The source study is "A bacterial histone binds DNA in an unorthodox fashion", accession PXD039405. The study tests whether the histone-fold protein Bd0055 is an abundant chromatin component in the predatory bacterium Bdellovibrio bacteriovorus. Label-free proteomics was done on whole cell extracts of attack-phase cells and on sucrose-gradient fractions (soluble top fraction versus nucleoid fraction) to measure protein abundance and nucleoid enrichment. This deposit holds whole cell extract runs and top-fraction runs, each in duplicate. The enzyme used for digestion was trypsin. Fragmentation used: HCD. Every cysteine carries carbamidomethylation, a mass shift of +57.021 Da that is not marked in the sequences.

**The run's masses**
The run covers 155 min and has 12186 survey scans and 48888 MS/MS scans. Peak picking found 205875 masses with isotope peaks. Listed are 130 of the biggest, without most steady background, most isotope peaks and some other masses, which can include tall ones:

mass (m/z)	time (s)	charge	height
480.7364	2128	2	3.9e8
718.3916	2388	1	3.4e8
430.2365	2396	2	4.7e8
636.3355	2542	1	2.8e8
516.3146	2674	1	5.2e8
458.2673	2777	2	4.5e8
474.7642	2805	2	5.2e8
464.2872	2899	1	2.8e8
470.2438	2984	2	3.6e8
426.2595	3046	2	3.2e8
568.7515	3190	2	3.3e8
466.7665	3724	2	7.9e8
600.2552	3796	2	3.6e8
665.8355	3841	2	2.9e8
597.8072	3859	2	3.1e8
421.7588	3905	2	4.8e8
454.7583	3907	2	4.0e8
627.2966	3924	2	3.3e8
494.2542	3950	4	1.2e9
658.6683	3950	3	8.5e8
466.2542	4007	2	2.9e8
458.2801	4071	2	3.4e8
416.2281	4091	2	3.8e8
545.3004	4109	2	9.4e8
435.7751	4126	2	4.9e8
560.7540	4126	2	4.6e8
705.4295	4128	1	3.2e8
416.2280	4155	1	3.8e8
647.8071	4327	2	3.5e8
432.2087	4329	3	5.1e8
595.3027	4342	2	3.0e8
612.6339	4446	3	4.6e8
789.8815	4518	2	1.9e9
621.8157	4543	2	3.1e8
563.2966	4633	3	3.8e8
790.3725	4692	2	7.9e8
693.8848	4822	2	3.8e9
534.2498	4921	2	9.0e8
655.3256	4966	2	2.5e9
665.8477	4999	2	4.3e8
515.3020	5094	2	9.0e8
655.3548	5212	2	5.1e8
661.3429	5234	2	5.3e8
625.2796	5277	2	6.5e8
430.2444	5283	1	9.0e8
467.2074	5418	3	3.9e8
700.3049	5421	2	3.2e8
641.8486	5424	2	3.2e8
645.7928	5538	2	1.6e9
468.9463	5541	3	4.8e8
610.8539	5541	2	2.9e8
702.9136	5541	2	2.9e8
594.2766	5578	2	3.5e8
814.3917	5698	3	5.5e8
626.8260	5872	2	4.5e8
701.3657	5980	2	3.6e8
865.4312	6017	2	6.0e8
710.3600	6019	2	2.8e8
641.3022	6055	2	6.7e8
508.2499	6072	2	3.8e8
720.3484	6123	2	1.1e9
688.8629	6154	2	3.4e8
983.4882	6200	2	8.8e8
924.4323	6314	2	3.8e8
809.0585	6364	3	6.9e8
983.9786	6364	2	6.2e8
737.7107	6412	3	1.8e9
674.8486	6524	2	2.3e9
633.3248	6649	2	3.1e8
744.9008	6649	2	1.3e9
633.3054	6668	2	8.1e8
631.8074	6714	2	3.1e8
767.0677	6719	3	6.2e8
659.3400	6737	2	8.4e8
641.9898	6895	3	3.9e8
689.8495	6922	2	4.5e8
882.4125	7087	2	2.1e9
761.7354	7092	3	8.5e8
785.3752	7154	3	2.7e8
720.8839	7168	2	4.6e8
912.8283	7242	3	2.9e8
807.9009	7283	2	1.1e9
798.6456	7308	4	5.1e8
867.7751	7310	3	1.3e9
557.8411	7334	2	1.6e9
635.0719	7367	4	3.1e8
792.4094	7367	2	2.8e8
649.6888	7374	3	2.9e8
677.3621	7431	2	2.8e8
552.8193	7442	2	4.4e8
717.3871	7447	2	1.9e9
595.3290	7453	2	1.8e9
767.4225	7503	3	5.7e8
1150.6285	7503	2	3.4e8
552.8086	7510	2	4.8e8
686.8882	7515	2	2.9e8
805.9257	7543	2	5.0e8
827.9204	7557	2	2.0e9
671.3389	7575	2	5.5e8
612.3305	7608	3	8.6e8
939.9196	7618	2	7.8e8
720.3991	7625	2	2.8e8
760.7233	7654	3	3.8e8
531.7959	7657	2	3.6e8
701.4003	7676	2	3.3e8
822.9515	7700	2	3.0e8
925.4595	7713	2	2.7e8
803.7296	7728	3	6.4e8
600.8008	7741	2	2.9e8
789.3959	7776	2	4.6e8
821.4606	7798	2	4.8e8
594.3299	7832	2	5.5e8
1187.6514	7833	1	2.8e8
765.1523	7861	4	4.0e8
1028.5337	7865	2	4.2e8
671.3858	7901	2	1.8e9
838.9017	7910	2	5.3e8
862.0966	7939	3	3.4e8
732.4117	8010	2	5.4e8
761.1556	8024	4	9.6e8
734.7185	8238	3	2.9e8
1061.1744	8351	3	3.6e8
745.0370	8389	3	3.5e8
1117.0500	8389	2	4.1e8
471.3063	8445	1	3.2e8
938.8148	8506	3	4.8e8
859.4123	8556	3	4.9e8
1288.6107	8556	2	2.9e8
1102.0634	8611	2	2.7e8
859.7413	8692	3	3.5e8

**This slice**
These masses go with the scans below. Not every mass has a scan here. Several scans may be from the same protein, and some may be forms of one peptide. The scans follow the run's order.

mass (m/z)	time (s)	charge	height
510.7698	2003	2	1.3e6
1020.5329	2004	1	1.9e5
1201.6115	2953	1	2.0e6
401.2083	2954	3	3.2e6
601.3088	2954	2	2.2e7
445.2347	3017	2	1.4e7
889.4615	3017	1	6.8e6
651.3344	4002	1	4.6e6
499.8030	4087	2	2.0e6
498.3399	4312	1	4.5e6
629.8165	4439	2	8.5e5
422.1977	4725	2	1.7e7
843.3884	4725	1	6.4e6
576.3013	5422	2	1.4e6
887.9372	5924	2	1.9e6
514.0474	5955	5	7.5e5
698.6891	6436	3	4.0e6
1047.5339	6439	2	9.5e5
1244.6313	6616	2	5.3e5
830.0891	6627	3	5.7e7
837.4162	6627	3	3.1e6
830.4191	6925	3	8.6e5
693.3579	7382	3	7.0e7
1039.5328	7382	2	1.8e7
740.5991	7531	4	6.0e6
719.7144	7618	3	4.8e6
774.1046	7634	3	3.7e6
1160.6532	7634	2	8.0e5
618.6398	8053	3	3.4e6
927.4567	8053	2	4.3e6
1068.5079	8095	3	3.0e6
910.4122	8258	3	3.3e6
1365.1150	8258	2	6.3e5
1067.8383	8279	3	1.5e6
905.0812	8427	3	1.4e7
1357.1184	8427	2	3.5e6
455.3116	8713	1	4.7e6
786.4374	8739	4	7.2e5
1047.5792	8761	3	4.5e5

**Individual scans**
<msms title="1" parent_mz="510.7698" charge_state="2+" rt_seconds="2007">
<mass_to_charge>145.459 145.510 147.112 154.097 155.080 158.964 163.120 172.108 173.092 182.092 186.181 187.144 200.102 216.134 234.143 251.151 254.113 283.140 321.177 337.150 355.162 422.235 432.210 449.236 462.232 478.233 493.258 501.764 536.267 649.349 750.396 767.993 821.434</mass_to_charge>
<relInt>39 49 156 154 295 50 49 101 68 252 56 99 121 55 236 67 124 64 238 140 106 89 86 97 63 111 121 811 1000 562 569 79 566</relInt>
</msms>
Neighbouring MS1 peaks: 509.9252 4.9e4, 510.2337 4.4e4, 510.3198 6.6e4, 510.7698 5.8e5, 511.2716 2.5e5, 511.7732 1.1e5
What it could be:
1. QAATLSQSSK (prob. 0.99)
From: a variant or close relative of Chemotaxis protein (B9G79_09725, A0A1Z3N8P6)
Ion assignments:
y5	536.267
prec-H2O²⁺	501.764
y7	750.396
y8	821.434
y6	649.349
int(AT-H2O)	155.080
b2-H2O	182.092
y3	321.177
y2	234.143
y1	147.112
b3-NH3	254.113
b2	200.102
b4-NH3	355.162
a2	172.108
y4	449.236
y4-NH3	432.210
int(AT)	173.092
y2-H2O	216.134

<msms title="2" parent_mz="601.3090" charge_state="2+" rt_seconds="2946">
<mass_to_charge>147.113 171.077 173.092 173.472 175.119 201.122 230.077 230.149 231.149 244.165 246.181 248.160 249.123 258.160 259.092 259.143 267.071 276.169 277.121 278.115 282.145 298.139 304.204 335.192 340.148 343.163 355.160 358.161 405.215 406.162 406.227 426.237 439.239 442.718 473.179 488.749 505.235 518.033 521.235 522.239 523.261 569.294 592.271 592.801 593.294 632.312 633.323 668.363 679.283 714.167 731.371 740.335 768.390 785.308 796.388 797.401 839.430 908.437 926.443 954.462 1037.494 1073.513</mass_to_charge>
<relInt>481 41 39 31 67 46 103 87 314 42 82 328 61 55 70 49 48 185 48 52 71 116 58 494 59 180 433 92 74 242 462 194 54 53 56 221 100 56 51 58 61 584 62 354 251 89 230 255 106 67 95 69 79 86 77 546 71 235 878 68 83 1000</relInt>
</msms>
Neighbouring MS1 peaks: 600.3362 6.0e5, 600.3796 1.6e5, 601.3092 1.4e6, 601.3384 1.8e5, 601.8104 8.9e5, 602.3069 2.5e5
What it could be:
1. KFEEVYASTK (prob. 0.99)
From: Chemotaxis protein (B9G79_09725, A0A1Z3N8P6)
Ion assignments:
y9	1073.513
y8	926.443
y5	569.294
y7	797.401
y3	335.192
y1	147.113
y4	406.227
prec-NH3²⁺	592.801
y2	248.160
y6	668.363
int(FEE)	406.162
y8-H2O	908.437
b5	633.323
b2	276.169
int(EEV)	358.161
y2-H2O	230.149
b9-H2O	1037.494
a6	768.390
b6	796.388
b3	405.215
int(EE)	259.092
b8	954.462
int(EEV-H2O)	340.148
b2-H2O	258.160
b2-NH3	259.143

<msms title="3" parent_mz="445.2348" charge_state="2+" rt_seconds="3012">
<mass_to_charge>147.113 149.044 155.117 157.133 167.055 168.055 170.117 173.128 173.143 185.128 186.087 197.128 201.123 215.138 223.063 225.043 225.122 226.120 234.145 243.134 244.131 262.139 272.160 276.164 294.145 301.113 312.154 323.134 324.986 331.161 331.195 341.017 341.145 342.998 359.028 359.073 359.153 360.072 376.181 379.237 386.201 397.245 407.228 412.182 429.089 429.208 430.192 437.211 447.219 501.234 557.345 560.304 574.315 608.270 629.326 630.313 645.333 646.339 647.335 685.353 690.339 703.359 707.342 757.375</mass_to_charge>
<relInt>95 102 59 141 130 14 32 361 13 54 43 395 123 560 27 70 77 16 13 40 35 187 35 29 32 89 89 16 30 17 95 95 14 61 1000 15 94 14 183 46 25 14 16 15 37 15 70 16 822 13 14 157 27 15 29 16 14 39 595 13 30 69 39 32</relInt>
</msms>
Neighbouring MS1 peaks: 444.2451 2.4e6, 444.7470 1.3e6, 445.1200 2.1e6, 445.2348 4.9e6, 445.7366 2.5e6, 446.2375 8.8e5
What it could be:
1. EISIANDK (prob. 0.99)
From: a variant or close relative of Chemotaxis protein (B9G79_09725, A0A1Z3N8P6)
Ion assignments:
y4	447.219
y6	647.335
a2	215.138
int(IS-CO)	173.128
y2	262.139
y3	376.181
y5	560.304
int(IA-CO)	157.133
int(IS)	201.123
y1	147.113
y3-NH3	359.153
b3-H2O	312.154
int(AND)	301.113
b2-H2O	225.122
y4-NH3	430.192
int(IA)	185.128
int(AN)	186.087
b2	243.134
y2-H2O	244.131
int(SIA)	272.160
y6-H2O	629.326
int(SIAN)	386.201
y6-NH3	630.313
y4-H2O	429.208

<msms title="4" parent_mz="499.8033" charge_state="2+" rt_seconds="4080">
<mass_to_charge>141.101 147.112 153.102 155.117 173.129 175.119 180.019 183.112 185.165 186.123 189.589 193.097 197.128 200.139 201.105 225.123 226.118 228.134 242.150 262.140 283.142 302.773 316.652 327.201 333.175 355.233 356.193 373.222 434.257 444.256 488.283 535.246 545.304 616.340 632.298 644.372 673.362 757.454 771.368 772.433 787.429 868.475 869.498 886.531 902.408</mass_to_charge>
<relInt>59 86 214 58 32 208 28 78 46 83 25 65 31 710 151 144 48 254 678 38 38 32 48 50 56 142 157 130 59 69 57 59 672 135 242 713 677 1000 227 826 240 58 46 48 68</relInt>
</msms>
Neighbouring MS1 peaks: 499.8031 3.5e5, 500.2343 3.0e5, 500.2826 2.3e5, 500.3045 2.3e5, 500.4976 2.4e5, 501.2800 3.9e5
What it could be:
1. IQIVTAPTR (prob. 0.99)
From: Putative fibronectin type III domain protein (Bd2866, Q6MJB5)
Ion assignments:
y7	757.454
y6	644.372
b2	242.150
y5	545.304
y1	175.119
y3-NH3	356.193
b2-NH3	225.123
b3	355.233
y3	373.222
y4	444.256
y8-H2O²⁺	434.257
Likely interfering peptide: NIVGAGLAER (2+, m/z 500.28): b2 228.134, b3 327.201, y4 488.283, y6 616.340, y7 673.362, y8 772.433

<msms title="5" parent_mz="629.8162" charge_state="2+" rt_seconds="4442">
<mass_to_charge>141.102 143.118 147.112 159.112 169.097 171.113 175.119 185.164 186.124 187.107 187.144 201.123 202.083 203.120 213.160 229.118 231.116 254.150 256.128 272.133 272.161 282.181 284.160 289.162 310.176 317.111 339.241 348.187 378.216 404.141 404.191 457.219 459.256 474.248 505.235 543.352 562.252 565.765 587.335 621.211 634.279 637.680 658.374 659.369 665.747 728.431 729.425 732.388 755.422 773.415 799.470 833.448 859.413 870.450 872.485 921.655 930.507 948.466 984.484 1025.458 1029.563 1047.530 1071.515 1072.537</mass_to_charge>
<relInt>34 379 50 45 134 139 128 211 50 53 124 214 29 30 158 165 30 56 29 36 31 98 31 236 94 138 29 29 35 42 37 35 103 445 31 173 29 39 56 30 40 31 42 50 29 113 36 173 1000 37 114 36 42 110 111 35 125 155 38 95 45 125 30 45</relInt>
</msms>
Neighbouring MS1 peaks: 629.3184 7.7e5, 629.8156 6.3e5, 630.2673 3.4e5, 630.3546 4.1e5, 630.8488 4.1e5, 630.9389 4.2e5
What it could be:
1. VSSNDPALPAMR picked at isotope +1 (prob. 0.99)
From: Putative fibronectin type III domain protein (Bd2866, Q6MJB5)
Ion assignments:
y7	755.422
y4	474.248
int(SND)	317.111
b2-H2O	169.097
y1	175.119
y8	870.450
int(PAL)	282.181
y5	587.335
b2	187.107
a2	159.112
y6	658.374
int(SSND)	404.141
y9	984.484
y7²⁺	378.216
y4-NH3	457.219
y10	1071.515
b3-H2O	256.128

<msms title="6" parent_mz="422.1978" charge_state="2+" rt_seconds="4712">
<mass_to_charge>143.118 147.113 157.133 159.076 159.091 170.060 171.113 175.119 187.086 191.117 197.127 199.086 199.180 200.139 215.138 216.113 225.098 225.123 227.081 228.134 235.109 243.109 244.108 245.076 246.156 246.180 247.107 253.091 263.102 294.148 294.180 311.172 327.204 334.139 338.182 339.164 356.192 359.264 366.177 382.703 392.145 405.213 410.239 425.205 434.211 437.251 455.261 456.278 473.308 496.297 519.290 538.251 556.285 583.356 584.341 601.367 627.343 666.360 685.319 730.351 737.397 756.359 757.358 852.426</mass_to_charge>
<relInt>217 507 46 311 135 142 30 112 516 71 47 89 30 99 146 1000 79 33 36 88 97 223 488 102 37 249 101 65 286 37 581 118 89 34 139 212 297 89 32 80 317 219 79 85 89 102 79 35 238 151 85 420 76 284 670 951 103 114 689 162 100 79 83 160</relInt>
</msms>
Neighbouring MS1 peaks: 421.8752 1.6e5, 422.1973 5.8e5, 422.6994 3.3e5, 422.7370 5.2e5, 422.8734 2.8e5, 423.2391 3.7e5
What it could be:
1. SAFDEFK (prob. 0.98)
From: Chemotaxis protein (B9G79_09725, A0A1Z3N8P6)
Ion assignments:
y5	685.319
y2	294.180
y1	147.113
y4	538.251
int(FDE)	392.145
b2	159.076
y3-H2O	405.213
y6	756.359
int(AFD)	334.139

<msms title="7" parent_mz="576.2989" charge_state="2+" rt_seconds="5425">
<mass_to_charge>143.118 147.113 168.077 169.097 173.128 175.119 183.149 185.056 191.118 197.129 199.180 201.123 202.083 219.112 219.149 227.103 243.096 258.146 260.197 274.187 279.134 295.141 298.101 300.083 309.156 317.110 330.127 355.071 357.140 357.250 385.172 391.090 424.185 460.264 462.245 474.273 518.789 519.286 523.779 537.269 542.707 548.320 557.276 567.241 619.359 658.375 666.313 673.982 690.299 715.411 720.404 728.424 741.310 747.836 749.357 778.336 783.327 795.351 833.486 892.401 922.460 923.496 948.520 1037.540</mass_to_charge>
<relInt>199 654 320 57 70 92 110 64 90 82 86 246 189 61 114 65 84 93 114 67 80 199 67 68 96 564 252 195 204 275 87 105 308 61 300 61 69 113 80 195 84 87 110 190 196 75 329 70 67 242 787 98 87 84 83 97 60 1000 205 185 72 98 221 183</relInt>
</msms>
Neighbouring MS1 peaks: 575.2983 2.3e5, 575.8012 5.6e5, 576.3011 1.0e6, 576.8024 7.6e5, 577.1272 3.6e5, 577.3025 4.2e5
What it could be: no peptide assigned

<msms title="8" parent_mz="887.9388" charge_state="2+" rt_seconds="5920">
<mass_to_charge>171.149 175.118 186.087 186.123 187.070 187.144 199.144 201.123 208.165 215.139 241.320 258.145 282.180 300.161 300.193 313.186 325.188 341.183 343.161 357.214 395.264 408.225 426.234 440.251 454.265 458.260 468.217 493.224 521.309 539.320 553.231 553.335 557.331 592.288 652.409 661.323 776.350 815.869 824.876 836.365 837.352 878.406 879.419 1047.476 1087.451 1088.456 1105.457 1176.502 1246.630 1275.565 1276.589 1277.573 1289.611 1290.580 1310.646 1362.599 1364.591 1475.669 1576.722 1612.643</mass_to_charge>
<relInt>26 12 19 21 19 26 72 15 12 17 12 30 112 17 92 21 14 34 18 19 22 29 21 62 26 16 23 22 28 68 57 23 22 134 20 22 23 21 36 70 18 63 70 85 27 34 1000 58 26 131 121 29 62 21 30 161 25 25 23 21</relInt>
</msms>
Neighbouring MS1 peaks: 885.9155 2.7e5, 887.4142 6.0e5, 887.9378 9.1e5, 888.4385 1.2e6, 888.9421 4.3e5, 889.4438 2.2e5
What it could be:
1. VVTISGIPGDEDVGTCR (prob. 0.99)
From: Putative fibronectin type III domain protein (Bd2866, Q6MJB5)
Ion assignments:
y10	1105.457
y13	1362.599
y5	592.288
y12	1275.565
b3-H2O	282.180
b3	300.193
b2	199.144
prec-NH3²⁺	879.419
y7	836.365
b6-H2O	539.320
y10²⁺	553.231
y10-H2O isotope	1088.456
int(ISG)	258.145
y10-H2O	1087.451
int(TI-CO)	187.144
a2	171.149
y14	1475.669
y15	1576.722
b6	557.331
y4	493.224
b4-H2O	395.264
b7-H2O	652.409
int(TI)	215.139
int(VT)	201.123
int(GIPG)	325.188
y1	175.118

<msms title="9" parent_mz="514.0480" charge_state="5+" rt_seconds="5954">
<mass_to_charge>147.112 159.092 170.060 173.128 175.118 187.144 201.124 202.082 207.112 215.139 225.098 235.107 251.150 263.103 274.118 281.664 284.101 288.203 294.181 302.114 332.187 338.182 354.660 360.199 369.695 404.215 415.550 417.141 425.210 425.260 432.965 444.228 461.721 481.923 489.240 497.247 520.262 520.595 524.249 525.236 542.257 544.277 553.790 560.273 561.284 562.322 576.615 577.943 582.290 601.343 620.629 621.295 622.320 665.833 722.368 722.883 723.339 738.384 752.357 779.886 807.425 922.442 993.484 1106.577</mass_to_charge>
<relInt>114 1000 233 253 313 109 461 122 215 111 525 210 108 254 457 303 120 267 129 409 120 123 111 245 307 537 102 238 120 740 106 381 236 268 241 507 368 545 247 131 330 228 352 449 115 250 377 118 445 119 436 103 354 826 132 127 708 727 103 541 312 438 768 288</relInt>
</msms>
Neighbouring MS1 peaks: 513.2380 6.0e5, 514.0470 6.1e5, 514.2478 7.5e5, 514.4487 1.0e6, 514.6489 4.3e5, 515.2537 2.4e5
What it could be:
1. LTNSGSFDWDISHLADGSTHHLR (prob. 0.99)
From: Putative fibronectin type III domain protein (Bd2866, Q6MJB5)
Ion assignments:
immonium W	159.092
y12²⁺	665.833
y9	993.484
y3	425.260
y14³⁺ isotope	520.595
y14²⁺	779.886
y7²⁺	404.215
int(SH)	225.098
y9²⁺	497.247
int(IS)	201.124
int(DW-CO)	274.118
b6	560.273
y15³⁺	582.290
y8	922.442
y16³⁺	620.629
int(DW)	302.114
y12³⁺	444.228
y14³⁺	520.262
y11²⁺	622.320
y10²⁺	553.790
b6-H2O	542.257
y1	175.118
y7	807.425
y4²⁺	281.664
y10	1106.577
y13³⁺	481.923
y2	288.203
int(FD)	263.103
int(IS-CO)	173.128
y4	562.322
int(DWD)	417.141
y8²⁺	461.721
int(SF-CO)	207.112
int(SF)	235.107
y13²⁺	722.368
int(ISH)	338.182
int(NS)	202.082
y5²⁺	332.187
b2	215.139
a2	187.144
int(HL)	251.150

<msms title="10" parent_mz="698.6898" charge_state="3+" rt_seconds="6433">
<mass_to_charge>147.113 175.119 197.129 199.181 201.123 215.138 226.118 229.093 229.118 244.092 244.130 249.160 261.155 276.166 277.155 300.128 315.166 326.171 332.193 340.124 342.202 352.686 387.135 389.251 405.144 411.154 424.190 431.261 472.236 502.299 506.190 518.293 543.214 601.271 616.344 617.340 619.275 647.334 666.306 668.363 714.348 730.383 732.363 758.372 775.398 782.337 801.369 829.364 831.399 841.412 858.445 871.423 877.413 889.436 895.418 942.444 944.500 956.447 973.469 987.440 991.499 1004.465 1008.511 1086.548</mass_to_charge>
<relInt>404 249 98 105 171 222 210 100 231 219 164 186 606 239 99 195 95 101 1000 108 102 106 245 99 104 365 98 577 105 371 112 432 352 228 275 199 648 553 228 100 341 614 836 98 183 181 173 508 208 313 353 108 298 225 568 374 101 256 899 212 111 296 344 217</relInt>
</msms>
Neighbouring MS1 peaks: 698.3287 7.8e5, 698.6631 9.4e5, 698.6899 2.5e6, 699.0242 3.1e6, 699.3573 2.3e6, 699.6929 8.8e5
What it could be:
1. LTEQM(ox)IYLLDQNNAVANK (prob. 0.99)
From: Chemotaxis protein (B9G79_09725, A0A1Z3N8P6)
Ion assignments:
y3	332.193
y9	973.469
b6	732.363
b5	619.275
y7	730.383
y2	261.155
y4	431.261
b7	895.418
y1	147.113
y5	502.299
y8	858.445
b8	1008.511
b6-H2O	714.348
y8-NH3	841.412
b7-H2O	877.413
y6	616.344
y9-NH3	956.447
int(EQM(ox)-H2O)	387.135
int(LD)	229.118
b5-H2O	601.271
b2	215.138
int(DQ)	244.092
y10	1086.548
int(NNA)	300.128
int(IY-CO)	249.160
int(LD-CO)	201.123
y2-NH3	244.130
int(TEQM(ox))	506.190
b4	472.236
int(EQM(ox))	405.144
int(LLD)	342.202
b3-H2O	326.171
b6-CH4SO	668.363
int(NN)	229.093
int(IY)	277.155
b2-H2O	197.129
int(M(ox)IY)	424.190
y3-NH3	315.166

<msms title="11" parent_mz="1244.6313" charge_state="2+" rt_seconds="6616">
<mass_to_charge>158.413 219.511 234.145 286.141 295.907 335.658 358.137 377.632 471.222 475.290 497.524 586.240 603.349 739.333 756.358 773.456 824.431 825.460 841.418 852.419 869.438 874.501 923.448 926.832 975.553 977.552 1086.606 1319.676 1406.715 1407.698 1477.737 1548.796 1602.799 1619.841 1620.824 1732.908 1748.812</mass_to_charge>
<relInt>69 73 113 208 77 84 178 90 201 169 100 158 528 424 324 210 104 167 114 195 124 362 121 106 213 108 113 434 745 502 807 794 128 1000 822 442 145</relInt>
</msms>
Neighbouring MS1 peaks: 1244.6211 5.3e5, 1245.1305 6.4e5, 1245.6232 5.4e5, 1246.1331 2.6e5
What it could be:
1. VADLNNEIAAASSEQTTGIQQISK (prob. 0.99)
From: Chemotaxis protein (B9G79_09725, A0A1Z3N8P6)
Ion assignments:
y16	1619.841
y14	1477.737
y15	1548.796
y13	1406.715
y5	603.349
y17	1732.908
y12	1319.676
b7-NH3	739.333
y8	874.501
b7	756.358
y9	975.553
y7	773.456
b3	286.141
int(LNNE)	471.222
b8-NH3	852.419
int(NNE)	358.137
y4	475.290
y16-NH3	1602.799
b8	869.438
b9-NH3	923.448
y2	234.145

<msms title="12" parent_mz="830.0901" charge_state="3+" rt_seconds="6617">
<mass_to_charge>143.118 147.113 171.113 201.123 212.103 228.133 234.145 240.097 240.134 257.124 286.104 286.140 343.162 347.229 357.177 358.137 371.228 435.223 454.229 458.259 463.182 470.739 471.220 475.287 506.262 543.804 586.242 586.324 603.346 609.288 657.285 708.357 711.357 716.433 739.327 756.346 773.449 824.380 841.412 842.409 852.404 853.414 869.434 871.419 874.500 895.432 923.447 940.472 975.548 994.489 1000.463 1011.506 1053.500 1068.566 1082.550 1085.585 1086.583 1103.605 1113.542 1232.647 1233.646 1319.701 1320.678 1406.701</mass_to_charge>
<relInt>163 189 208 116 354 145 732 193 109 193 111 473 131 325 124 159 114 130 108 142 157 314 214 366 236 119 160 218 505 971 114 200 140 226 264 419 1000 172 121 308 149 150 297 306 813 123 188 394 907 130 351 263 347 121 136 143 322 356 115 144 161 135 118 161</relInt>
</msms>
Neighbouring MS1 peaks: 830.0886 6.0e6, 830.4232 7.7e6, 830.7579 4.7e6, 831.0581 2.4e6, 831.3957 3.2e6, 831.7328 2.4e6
Same neutral mass as scan 11, at another charge and at about the same time. Recurring here: that scan's b8, y2, y4, y5, y7, y8, y9 and y13.
What it could be:
1. VADLNNEIAAASSEQTTGIQQISK (prob. 0.99)
From: Chemotaxis protein (B9G79_09725, A0A1Z3N8P6)
Ion assignments:
y7	773.449
y9	975.548
y8	874.500
y2	234.145
y5	603.346
b3	286.140
b7	756.346
b9	940.472
y4	475.287
y10	1103.605
y3	347.229
y10-NH3	1086.583
b8	869.434
b7-NH3	739.327
b10	1011.506
y6	716.433
y5-NH3	586.324
int(LNNE)	471.220
b2	171.113
int(QQ)	257.124
y1	147.113
b9-NH3	923.447
a2	143.118
y11 isotope	1233.646
y13	1406.701
int(NNE)	358.137
b8-NH3 isotope	853.414
b8-NH3	852.404
int(LN)	228.133
y11	1232.647
y10-H2O	1085.585
y4-NH3	458.259
b11	1082.550
int(DLN)	343.162
b10-NH3	994.489
int(NEI)	357.177
int(IS)	201.123

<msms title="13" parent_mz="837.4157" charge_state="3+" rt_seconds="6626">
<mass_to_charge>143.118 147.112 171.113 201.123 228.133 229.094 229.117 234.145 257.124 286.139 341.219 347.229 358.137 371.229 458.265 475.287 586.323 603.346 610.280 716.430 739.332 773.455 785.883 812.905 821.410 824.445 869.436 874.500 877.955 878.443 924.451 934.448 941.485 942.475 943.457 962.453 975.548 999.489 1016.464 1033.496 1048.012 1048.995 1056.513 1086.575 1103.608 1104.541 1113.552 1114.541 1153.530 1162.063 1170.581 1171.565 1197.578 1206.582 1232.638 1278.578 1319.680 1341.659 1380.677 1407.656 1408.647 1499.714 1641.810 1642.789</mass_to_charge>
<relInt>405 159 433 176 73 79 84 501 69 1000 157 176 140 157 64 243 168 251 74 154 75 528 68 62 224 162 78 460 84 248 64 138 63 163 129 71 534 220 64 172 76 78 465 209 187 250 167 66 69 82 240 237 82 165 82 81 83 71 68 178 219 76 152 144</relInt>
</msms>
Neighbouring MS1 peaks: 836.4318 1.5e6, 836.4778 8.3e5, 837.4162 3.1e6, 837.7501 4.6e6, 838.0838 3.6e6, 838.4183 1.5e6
What it could be: not identified

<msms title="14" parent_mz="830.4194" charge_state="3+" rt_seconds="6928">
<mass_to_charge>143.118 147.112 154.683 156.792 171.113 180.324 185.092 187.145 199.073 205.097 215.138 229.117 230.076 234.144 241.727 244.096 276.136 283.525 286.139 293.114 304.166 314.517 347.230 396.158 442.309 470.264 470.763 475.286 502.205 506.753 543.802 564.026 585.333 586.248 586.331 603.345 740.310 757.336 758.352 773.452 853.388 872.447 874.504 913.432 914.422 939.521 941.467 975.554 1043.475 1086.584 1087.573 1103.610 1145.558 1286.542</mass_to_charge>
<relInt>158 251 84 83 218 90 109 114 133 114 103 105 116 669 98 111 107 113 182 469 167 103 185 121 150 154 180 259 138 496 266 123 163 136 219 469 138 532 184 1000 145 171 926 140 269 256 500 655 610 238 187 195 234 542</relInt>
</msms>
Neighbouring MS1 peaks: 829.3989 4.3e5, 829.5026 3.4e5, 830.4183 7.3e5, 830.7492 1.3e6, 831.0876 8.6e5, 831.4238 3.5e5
Relative to scan 12, the neutral mass is about 0.99 Da heavier. Shared peaks include that scan's y2, y3, y4, y5, y7, y8, y9 and y10. Moved by the same mass: scan 12's b7 to 757.336, b9 to 941.467.
What it could be:
1. VADLN(deam)NEIAAASSEQTTGIQQISK (prob. 0.65)
2. VADLNN(deam)EIAAASSEQTTGIQQISK (prob. 0.25)
From: Chemotaxis protein (B9G79_09725, A0A1Z3N8P6)
Ion assignments for the first candidate:
y7	773.452
y8	874.504
y2	234.144
y9	975.554
b7	757.336
b9	941.467
y5	603.345
y10-NH3²⁺	543.802
y4	475.286
y1	147.112
y10-NH3	1086.584
b2	171.113
y10	1103.610
y3	347.230
b3	286.139
y5-H2O	585.333
a2	143.118
b8-NH3	853.388
b7-NH3	740.310
int(N(deam)N)	230.076
int(DL)	229.117

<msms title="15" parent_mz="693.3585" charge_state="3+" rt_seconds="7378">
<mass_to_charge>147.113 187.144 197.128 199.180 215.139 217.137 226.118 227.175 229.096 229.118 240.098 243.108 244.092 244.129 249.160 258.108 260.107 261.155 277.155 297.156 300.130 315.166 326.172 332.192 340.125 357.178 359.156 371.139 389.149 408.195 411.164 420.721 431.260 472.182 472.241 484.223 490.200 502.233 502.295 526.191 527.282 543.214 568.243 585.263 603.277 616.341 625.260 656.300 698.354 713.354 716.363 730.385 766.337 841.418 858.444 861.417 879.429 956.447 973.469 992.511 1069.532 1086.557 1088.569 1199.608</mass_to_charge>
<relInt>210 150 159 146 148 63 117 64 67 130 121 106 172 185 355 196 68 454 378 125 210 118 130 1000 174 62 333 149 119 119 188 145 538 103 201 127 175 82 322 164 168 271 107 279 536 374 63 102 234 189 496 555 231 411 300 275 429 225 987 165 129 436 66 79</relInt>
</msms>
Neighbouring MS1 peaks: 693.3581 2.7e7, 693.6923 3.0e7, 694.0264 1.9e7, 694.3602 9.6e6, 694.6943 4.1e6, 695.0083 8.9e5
Compared with scan 10, the neutral mass is about 15.99 Da lighter. Recurring here: that scan's y3, y4, y5, y6, y7, y8, y9 and y10. Moved by the same mass: that scan's b5 to 603.277, b6 to 716.363, b7 to 879.429, b8 to 992.511.
What it could be:
1. LTEQMIYLLDQNNAVANK (prob. 0.99)
From: Chemotaxis protein (B9G79_09725, A0A1Z3N8P6)
Ion assignments:
y3	332.192
y9	973.469
y7	730.385
y4	431.260
b5	603.277
b6	716.363
y2	261.155
y10	1086.557
b7	879.429
y8-NH3	841.418
int(IY)	277.155
y6	616.341
int(IY-CO)	249.160
int(TEQ)	359.156
y5	502.295
y8	858.444
b7-H2O	861.417
b6-H2O	698.354
y9-NH3	956.447
y1	147.113
int(NNA)	300.130
b4	472.241
int(EQ)	258.108
y7-NH3	713.354
y2-NH3	244.129
int(DQ)	244.092
b8	992.511
b2-H2O	197.128
a2	187.144
int(EQM-H2O)	371.139
b2	215.139
int(LL-CO)	199.180
int(LD)	229.118
b3-H2O	326.172
y10-NH3	1069.532
int(EQ-H2O)	240.098
int(MIY)	408.195
int(EQM)	389.149
y3-NH3	315.166
int(QN)	243.108
int(EQMI)	502.233
int(QM)	260.107
b9-NH3	1088.569
int(LL)	227.175
y7-NH3²⁺	357.178

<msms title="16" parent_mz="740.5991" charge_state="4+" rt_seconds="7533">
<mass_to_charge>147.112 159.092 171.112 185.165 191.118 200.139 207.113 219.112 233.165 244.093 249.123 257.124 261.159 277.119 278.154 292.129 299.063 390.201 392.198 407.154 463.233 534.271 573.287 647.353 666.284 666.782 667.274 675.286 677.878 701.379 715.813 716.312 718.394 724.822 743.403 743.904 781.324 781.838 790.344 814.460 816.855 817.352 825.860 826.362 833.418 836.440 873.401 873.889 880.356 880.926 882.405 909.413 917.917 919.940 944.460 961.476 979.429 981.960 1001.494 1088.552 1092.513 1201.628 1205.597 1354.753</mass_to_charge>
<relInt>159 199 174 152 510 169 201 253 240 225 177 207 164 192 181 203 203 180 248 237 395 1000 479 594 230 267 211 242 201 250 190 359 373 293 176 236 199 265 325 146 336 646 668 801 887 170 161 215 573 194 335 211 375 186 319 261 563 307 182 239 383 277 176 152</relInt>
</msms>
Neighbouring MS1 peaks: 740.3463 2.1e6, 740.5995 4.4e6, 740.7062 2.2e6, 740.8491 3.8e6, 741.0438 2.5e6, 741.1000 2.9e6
What it could be:
1. QVHTAMN(deam)GGEWHVMAIAYQDAIAANMK picked at isotope +1 (prob. 0.90)
From: Chemotaxis protein (B9G79_09725, A0A1Z3N8P6)
Ion assignments:
y5	534.271
y8	833.418
b15²⁺ isotope	826.362
b15²⁺	825.860
b15-NH3²⁺	817.352
y6	647.353
b9-NH3	880.356
y4	463.233
b17²⁺	917.917
y7	718.394
b13-NH3²⁺	716.312
b15-H2O²⁺	816.855
b16²⁺	882.405
b14²⁺	790.344
y9-NH3	944.460
b13²⁺	724.822
b12-NH3²⁺	666.782
b14-NH3²⁺	781.838
y9	961.476
y3	392.198
b12²⁺	675.286
int(YQD)	407.154
b12-H2O²⁺	666.284
int(QD)	244.093
b16-NH3²⁺	873.889
b17-NH3²⁺	909.413
int(AAN)	257.124
int(YQ)	292.129
immonium W	159.092
b13-H2O²⁺	715.813
y2	278.154
a2	200.139
b16-H2O²⁺	873.401
y1	147.112

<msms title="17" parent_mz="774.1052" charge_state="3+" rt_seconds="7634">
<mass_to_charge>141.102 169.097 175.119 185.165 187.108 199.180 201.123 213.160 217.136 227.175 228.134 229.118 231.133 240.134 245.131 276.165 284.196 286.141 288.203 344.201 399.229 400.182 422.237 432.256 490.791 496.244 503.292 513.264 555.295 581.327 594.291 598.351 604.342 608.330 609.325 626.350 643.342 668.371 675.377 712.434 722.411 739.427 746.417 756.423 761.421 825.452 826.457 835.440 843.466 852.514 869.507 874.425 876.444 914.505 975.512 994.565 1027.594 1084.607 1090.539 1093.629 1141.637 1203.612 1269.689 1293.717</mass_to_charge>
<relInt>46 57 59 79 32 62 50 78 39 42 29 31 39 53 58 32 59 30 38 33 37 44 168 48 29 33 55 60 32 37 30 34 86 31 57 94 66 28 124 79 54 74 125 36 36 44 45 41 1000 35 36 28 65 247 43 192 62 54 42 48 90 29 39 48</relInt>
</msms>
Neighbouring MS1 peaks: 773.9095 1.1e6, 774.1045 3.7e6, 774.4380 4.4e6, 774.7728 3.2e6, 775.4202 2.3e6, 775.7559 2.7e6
What it could be:
1. LINDGLIIGAAGAGGLAPAATAGSLR (prob. 0.99)
From: Putative fibronectin type III domain protein (Bd2866, Q6MJB5)
Ion assignments:
y9	843.466
y10	914.505
y9²⁺	422.237
y8	746.417
y7	675.377
b6	626.350
y13	1141.637
y6	604.342
b7	739.427
y11	1027.594
a2	199.180
b5	513.264
int(GLI)	284.196
y1	175.119
b6-NH3	609.325
int(AP)	169.097
y5	503.292
y12	1084.607
b7-NH3	722.411
int(APA)	240.134
int(SL)	201.123
y4	432.256
b15	1293.717
int(AP-CO)	141.102
y9-H2O isotope	826.457
y9-H2O	825.452
int(INDG)	400.182
b2	227.175
y15	1269.689
y2	288.203
b8	852.514
b5-NH3	496.244
int(DGL)	286.141
int(IN)	228.134

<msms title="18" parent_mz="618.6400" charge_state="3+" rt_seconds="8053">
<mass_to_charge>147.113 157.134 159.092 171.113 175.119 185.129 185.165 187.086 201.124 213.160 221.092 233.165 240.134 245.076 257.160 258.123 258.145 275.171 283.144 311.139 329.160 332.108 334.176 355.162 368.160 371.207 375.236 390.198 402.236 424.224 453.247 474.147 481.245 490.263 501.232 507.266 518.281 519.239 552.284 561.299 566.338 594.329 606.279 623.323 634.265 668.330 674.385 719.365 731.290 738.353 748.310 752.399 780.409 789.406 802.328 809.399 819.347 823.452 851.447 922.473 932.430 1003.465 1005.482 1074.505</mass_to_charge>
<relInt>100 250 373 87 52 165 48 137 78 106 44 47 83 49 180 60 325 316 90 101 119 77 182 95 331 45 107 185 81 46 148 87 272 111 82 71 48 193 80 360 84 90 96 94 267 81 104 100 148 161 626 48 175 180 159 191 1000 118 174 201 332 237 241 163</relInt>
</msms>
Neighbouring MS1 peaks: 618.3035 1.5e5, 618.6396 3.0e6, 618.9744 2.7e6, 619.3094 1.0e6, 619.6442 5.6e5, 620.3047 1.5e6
What it could be:
1. IGYFIWAALANDEDQK (prob. 0.99)
From: Chemotaxis protein (B9G79_09725, A0A1Z3N8P6)
Ion assignments:
y7	819.347
y6	748.310
immonium W	159.092
y8	932.430
int(GYF)	368.160
y2-NH3	258.145
y2	275.171
b4	481.245
y5	634.265
int(AL-CO)	157.134
y9	1003.465
b8	922.473
y4	519.239
y3	390.198
b3	334.176
y2-H2O	257.160
b6	780.409
b7	851.447
int(AL)	185.129
y10	1074.505
y7-NH3	802.328
a4	453.247
y6-NH3	731.290
y3-NH3²⁺	187.086
int(WAA)	329.160
a7	823.452
int(YF)	311.139
y1	147.113
b5	594.329
int(YF-CO)	283.144
b2	171.113
int(NDED)	474.147
y4-H2O	501.232
int(WA)	258.123
int(DE)	245.076
int(YFI)	424.224
int(IWA)	371.207
int(GY)	221.092

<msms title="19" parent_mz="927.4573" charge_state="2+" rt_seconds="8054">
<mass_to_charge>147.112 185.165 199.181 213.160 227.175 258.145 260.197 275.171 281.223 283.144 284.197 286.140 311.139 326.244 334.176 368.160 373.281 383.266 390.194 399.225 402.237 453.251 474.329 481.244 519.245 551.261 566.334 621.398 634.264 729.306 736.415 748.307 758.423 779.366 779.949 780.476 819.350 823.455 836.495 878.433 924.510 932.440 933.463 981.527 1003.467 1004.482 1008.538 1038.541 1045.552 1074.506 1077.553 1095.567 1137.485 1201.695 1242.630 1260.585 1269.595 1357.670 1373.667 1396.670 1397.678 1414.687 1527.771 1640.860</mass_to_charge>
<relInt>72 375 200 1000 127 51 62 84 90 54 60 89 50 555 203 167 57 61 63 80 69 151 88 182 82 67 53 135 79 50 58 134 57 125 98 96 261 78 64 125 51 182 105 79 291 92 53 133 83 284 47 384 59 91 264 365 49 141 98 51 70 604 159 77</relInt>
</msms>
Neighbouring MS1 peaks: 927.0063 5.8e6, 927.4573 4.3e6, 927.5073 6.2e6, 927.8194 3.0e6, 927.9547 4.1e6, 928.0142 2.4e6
Same neutral mass as scan 18, in a different charge state and at about the same time. Shared peaks include that scan's y3, y4, y5, y6, y7, y8, y9 and y10.
What it could be:
1. IGYFIWAALANDEDQK (prob. 0.99)
From: Chemotaxis protein (B9G79_09725, A0A1Z3N8P6)
Ion assignments:
y11	1260.585
y9	1003.467
y10	1074.506
y7	819.350
b3	334.176
y8	932.440
b4	481.244
int(GYF)	368.160
a4	453.251
y6	748.307
y12	1373.667
y2	275.171
y4	519.245
y5	634.264
y1	147.112
y3	390.194
y2-NH3	258.145
Likely interfering peptide: IVLIGDFGGGTSDFTLIK (2+, m/z 927.01): b2 213.160, y2 260.197, b3 326.244, y3 373.281, y4 474.329, y5 621.398, y7 823.455, y9 981.527, y10 1038.541, y11 1095.567, y12 1242.630, y13 1357.670, y14 1414.687, y15 1527.771, y16 1640.860

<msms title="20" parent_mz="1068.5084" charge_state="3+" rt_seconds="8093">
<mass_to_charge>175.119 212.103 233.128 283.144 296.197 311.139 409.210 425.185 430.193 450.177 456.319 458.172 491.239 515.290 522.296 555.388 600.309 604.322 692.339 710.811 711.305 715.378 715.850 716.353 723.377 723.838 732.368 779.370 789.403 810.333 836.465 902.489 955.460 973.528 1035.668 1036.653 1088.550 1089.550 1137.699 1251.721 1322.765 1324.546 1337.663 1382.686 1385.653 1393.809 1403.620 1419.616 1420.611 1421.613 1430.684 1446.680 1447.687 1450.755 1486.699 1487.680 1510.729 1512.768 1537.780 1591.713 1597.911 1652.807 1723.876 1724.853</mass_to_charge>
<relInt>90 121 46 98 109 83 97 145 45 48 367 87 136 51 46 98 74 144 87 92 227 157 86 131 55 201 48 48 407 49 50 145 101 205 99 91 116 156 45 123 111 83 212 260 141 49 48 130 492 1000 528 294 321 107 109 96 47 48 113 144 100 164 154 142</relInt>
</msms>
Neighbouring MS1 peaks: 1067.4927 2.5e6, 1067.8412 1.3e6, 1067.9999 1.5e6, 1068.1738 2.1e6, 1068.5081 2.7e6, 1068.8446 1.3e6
What it could be:
1. SMNSLGTM(ox)LTGAYTEVVPNMDALGQLGMQR picked at isotope +2 (prob. 0.45)
2. SM(ox)NSLGTMLTGAYTEVVPNMDALGQLGMQR picked at isotope +2 (prob. 0.30)
3. SMNSLGTMLTGAYTEVVPNM(ox)DALGQLGMQR picked at isotope +2 (prob. 0.15)
From: Chemotaxis protein (B9G79_09725, A0A1Z3N8P6)
Ion assignments for the first candidate:
y13	1430.684
y7	789.403
y26-H2O²⁺	1382.686
y9	973.528
y10 isotope	1089.550
y8	902.489
y5	604.322
y4	491.239
y13²⁺ isotope	716.353
y10	1088.550
int(VVP)	296.197
y1	175.119
int(PNMD)	458.172
y13²⁺	715.850

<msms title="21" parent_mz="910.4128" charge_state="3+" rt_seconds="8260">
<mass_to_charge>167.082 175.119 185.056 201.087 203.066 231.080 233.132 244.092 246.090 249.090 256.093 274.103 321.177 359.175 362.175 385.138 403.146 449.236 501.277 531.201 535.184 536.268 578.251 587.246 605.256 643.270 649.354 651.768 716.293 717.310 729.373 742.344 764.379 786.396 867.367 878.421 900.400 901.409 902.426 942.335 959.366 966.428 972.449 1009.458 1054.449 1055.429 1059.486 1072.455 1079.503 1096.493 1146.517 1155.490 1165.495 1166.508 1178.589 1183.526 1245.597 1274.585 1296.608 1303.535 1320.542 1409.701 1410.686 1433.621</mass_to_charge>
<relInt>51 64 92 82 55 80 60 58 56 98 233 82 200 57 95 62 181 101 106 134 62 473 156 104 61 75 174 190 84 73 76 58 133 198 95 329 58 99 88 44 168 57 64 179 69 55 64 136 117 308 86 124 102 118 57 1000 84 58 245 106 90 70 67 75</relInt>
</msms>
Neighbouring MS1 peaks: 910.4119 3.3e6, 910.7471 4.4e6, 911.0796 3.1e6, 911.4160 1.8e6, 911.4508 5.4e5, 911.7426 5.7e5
What it could be:
1. DSAEQGQNEITM(ox)LISSMNDISQSSK (prob. 0.99)
From: a variant or close relative of Chemotaxis protein (B9G79_09725, A0A1Z3N8P6)
Ion assignments:
y11	1183.526
y5	536.268
y8	878.421
y10	1096.493
y12	1296.608
b3-H2O	256.093
y3	321.177
b4	403.146
y9	1009.458
y6	649.354
b9	959.366
b10	1072.455
b5	531.201
y7	764.379
b11-H2O	1155.490
y11-NH3	1166.508
y4	449.236
int(TM(ox))	249.090
int(ITM(ox))	362.175
b2-H2O	185.056
b12	1320.542
int(AE)	201.087
b3	274.103
int(TM(ox)-H2O)	231.080
b13	1433.621
y13	1409.701
b10-H2O	1054.449
b4-H2O	385.138
int(NE)	244.092
b10-NH3	1055.429
b2	203.066
b9-NH3	942.335
Likely interfering peptide: NMITGAAQMDGAILVVSSADGPMPQTR (3+, m/z 911.11): y1 175.119, b2 246.090, b3 359.175, y4 501.277, y6 729.373, y7 786.396, y10 1059.486, y11 1146.517, y12 1245.597, b13 1274.585

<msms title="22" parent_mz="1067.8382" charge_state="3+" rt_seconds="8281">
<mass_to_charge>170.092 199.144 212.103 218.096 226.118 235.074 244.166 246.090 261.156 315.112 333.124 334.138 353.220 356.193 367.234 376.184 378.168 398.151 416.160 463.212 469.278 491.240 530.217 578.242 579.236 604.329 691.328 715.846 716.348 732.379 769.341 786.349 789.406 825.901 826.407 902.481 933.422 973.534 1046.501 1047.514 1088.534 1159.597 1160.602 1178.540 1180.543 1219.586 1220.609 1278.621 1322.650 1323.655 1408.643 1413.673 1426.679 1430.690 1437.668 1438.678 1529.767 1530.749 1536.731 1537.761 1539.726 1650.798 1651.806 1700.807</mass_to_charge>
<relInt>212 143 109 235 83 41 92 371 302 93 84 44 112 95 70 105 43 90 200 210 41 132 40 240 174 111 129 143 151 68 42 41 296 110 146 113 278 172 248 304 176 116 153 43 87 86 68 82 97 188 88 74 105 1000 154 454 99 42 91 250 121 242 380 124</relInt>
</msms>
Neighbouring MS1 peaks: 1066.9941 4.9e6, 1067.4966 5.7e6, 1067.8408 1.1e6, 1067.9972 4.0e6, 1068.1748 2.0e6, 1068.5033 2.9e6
What it could be:
1. SMNSLGTM(ox)LTGAYTEVVPNMDALGQLGMQR (prob. 0.80)
2. SM(ox)NSLGTMLTGAYTEVVPNMDALGQLGMQR (prob. 0.10)
From: Chemotaxis protein (B9G79_09725, A0A1Z3N8P6)
Ion assignments for the first candidate:
y13	1430.690
y7	789.406
b9-H2O	933.422
y10	1088.534
y9	973.534
y13²⁺ isotope	716.348
y13²⁺	715.846
y4	491.240
y8	902.481
y5	604.329
y27-NH3²⁺	1426.679
y14	1529.767
int(GQLG)	356.193
b3-H2O	315.112
b12	1180.543
y11	1219.586
b3	333.124
y13-NH3	1413.673
y6	732.379
Likely interfering peptide: NMSTYVDYIINQIDSDNK (2+, m/z 1066.99): b2 246.090, y2 261.156, y3 376.184, y4 463.212, y5 578.242, y6 691.328, y10 1159.597

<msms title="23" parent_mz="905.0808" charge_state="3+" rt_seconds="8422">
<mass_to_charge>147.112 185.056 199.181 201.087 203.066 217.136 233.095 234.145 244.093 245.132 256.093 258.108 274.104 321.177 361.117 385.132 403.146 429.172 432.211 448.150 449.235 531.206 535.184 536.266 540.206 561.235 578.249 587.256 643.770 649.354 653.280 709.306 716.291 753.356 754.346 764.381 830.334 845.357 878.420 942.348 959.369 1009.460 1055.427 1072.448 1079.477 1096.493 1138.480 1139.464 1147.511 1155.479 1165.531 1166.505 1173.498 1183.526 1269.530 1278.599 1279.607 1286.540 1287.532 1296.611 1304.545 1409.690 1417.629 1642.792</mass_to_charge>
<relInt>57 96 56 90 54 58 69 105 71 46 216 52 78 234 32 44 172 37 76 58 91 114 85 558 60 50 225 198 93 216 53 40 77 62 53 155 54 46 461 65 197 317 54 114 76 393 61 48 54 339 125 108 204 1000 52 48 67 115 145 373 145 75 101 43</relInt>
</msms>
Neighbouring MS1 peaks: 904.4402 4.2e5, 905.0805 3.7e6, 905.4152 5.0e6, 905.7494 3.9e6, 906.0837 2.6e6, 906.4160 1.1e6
Compared with scan 21, this peptide measures about 16.00 Da lighter. The peaks in common include scan 21's y6, y7, y8, y9, y10, y11, y12 and y13. Moved by the same mass: that scan's b12 to 1304.545, b13 to 1417.629.
What it could be:
1. DSAEQGQNEITMLISSMNDISQSSK (prob. 0.99)
From: a variant or close relative of Chemotaxis protein (B9G79_09725, A0A1Z3N8P6)
Ion assignments:
y11	1183.526
y5	536.266
y8	878.420
y10	1096.493
y12	1296.611
b11-H2O	1155.479
y9	1009.460
y3	321.177
b3-H2O	256.093
y6	649.354
b11	1173.498
b9	959.369
b4	403.146
y7	764.381
b12-NH3	1287.532
b12	1304.545
b12-H2O	1286.540
b5	531.206
b10	1072.448
y11-NH3	1166.505
y2	234.145
b13	1417.629
b2-H2O	185.056
y4	449.235
int(AE)	201.087
b3	274.104
b7	716.291
y4-NH3	432.211
y10-NH3	1079.477
y13	1409.690
int(NE)	244.093
int(TM)	233.095
y12-H2O isotope	1279.607
b9-NH3	942.348
int(SMND)	448.150
int(ML-CO)	217.136
y1	147.112
b2	203.066
b8	830.334
b10-NH3	1055.427
int(EQ)	258.108
y12-H2O	1278.599
int(ML)	245.132
b4-H2O	385.132
int(GQNE)	429.172
int(MND)	361.117

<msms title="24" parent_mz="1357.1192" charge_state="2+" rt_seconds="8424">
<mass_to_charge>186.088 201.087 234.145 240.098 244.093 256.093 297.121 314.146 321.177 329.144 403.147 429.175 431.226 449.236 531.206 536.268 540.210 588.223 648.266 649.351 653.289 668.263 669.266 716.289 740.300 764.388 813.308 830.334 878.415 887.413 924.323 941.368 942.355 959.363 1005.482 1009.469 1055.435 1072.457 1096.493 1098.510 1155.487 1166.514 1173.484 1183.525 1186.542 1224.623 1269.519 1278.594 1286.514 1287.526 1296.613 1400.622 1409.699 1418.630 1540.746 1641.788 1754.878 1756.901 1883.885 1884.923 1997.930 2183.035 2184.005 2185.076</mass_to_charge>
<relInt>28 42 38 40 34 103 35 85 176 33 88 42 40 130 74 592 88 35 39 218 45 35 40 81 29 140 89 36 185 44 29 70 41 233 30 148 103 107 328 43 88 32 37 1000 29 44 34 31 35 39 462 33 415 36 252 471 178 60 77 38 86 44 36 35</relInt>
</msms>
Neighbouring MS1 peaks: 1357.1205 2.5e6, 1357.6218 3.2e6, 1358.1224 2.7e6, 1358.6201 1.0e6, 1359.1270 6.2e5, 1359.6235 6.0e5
The same neutral mass as scan 23, at another charge and at about the same time. The peaks in common include scan 23's y6, y7, y8, y9, y10, y11, y12 and y13.
What it could be:
1. DSAEQGQNEITMLISSMNDISQSSK (prob. 0.99)
From: a variant or close relative of Chemotaxis protein (B9G79_09725, A0A1Z3N8P6)
Ion assignments:
y11	1183.525
y5	536.268
y15	1641.788
y12	1296.613
y13	1409.699
y10	1096.493
y14	1540.746
b9	959.363
y6	649.351
y8	878.415
y16	1754.878
y3	321.177
y9	1009.469
y7	764.388
y4	449.236
b10	1072.457
b10-NH3	1055.435
b3-H2O	256.093
b8-NH3	813.308
b11-H2O	1155.487
b4	403.147
y18	1997.930
int(QGQ)	314.146
b7	716.289
y17	1883.885
b5	531.206
b9-H2O	941.368
y20	2183.035
int(AE)	201.087
int(GQNE)	429.175
b9-NH3	942.355
y4-H2O	431.226
b12-NH3	1287.526
y2	234.145
b8	830.334
b12-H2O	1286.514
b6	588.223
int(NE)	244.093
b13-NH3	1400.622
int(AEQ)	329.144
y11-NH3	1166.514
y12-H2O	1278.594
int(QG)	186.088

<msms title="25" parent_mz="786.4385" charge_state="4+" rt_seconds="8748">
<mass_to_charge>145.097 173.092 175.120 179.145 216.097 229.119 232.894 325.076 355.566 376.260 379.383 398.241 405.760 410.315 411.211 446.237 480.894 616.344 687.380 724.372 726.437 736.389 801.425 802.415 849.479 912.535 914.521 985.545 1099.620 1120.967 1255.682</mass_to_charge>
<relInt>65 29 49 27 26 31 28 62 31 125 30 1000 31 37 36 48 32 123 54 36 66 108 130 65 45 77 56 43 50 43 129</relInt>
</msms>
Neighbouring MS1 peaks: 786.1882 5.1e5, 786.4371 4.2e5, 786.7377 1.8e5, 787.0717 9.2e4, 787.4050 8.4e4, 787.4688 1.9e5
What it could be:
1. KIEEIISVIDDIAFQTNLLALNAAVEAAR picked at isotope +2 (prob. 0.90)
From: Chemotaxis protein (B9G79_09725, A0A1Z3N8P6)
Ion assignments:
y8	801.425
b11	1255.682
y6	616.344
b8	912.535
b6	726.437
y7	687.380
y1	175.120
y4	446.237
y10	985.545
int(ID)	229.119
int(TN)	216.097

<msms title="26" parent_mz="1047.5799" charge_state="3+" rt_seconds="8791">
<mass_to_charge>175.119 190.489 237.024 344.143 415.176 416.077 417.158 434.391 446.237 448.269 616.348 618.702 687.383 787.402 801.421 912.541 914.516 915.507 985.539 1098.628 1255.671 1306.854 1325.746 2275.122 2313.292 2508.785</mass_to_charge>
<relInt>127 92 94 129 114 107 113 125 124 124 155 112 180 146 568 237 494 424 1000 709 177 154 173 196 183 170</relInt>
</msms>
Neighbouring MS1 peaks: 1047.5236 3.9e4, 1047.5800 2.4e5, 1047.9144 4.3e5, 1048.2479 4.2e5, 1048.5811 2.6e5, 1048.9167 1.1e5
What it could be:
1. KIEEIISVIDDIAFQTNLLALNAAVEAAR (prob. 0.90)
From: Chemotaxis protein (B9G79_09725, A0A1Z3N8P6)
Ion assignments:
y10	985.539
y11	1098.628
y8	801.421
y9	914.516
b8	912.541
y7	687.383
b11	1255.671
y13	1325.746
y6	616.348
int(IDD)	344.143
y1	175.119
b8-NH3²⁺	448.269
y4	446.237

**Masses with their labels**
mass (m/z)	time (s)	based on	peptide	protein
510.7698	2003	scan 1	QAATLSQSSK	a variant or close relative of Chemotaxis protein (A0A1Z3N8P6)
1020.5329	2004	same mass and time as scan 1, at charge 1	QAATLSQSSK	a variant or close relative of Chemotaxis protein (A0A1Z3N8P6)
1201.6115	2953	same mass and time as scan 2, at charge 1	KFEEVYASTK	Chemotaxis protein (A0A1Z3N8P6)
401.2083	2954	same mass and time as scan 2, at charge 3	KFEEVYASTK	Chemotaxis protein (A0A1Z3N8P6)
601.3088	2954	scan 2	KFEEVYASTK	Chemotaxis protein (A0A1Z3N8P6)
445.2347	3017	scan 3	EISIANDK	a variant or close relative of Chemotaxis protein (A0A1Z3N8P6)
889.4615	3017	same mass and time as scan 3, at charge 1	EISIANDK	a variant or close relative of Chemotaxis protein (A0A1Z3N8P6)
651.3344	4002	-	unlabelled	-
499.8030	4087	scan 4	IQIVTAPTR	Putative fibronectin type III domain protein (Q6MJB5)
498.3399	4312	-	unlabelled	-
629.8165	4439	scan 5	VSSNDPALPAMR picked at isotope +1	Putative fibronectin type III domain protein (Q6MJB5)
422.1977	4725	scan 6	SAFDEFK	Chemotaxis protein (A0A1Z3N8P6)
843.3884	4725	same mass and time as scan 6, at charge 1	SAFDEFK	Chemotaxis protein (A0A1Z3N8P6)
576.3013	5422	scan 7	unlabelled	-
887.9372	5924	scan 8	VVTISGIPGDEDVGTCR	Putative fibronectin type III domain protein (Q6MJB5)
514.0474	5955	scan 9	LTNSGSFDWDISHLADGSTHHLR	Putative fibronectin type III domain protein (Q6MJB5)
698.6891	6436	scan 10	LTEQM(ox)IYLLDQNNAVANK	Chemotaxis protein (A0A1Z3N8P6)
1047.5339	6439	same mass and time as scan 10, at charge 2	LTEQM(ox)IYLLDQNNAVANK	Chemotaxis protein (A0A1Z3N8P6)
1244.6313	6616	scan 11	VADLNNEIAAASSEQTTGIQQISK	Chemotaxis protein (A0A1Z3N8P6)
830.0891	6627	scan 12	VADLNNEIAAASSEQTTGIQQISK	Chemotaxis protein (A0A1Z3N8P6)
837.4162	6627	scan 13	unlabelled	-
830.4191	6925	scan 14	VADLN(deam)NEIAAASSEQTTGIQQISK (uncertain)	Chemotaxis protein (A0A1Z3N8P6)
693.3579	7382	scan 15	LTEQMIYLLDQNNAVANK	Chemotaxis protein (A0A1Z3N8P6)
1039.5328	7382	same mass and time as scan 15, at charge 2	LTEQMIYLLDQNNAVANK	Chemotaxis protein (A0A1Z3N8P6)
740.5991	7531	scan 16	QVHTAMN(deam)GGEWHVMAIAYQDAIAANMK picked at isotope +1	Chemotaxis protein (A0A1Z3N8P6)
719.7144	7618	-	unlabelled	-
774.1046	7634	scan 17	LINDGLIIGAAGAGGLAPAATAGSLR	Putative fibronectin type III domain protein (Q6MJB5)
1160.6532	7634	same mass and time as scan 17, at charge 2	LINDGLIIGAAGAGGLAPAATAGSLR	Putative fibronectin type III domain protein (Q6MJB5)
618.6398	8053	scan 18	IGYFIWAALANDEDQK	Chemotaxis protein (A0A1Z3N8P6)
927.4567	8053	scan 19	IGYFIWAALANDEDQK	Chemotaxis protein (A0A1Z3N8P6)
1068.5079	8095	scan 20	SMNSLGTM(ox)LTGAYTEVVPNMDALGQLGMQR picked at isotope +2 (site uncertain)	Chemotaxis protein (A0A1Z3N8P6)
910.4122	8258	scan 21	DSAEQGQNEITM(ox)LISSMNDISQSSK	a variant or close relative of Chemotaxis protein (A0A1Z3N8P6)
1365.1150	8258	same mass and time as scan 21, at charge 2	DSAEQGQNEITM(ox)LISSMNDISQSSK	a variant or close relative of Chemotaxis protein (A0A1Z3N8P6)
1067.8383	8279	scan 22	SMNSLGTM(ox)LTGAYTEVVPNMDALGQLGMQR (site uncertain)	Chemotaxis protein (A0A1Z3N8P6)
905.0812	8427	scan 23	DSAEQGQNEITMLISSMNDISQSSK	a variant or close relative of Chemotaxis protein (A0A1Z3N8P6)
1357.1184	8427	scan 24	DSAEQGQNEITMLISSMNDISQSSK	a variant or close relative of Chemotaxis protein (A0A1Z3N8P6)
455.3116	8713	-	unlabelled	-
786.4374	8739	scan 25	KIEEIISVIDDIAFQTNLLALNAAVEAAR picked at isotope +2	Chemotaxis protein (A0A1Z3N8P6)
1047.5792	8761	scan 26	KIEEIISVIDDIAFQTNLLALNAAVEAAR	Chemotaxis protein (A0A1Z3N8P6)

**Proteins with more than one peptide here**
- Scans 1, 2, 3, 6, 10, 11, 12, 14, 15, 16, 18, 19, 20, 21, 22, 23, 24, 25 and 26: 11 peptides of Chemotaxis protein (B9G79_09725, A0A1Z3N8P6) or of its close relatives.
- Scans 4, 5, 8, 9 and 17: 5 peptides of Putative fibronectin type III domain protein (Bd2866, Q6MJB5). These scans cover residues 83-105, 160-168, 488-504, 798-809 and 821-846 of its 1112 residues.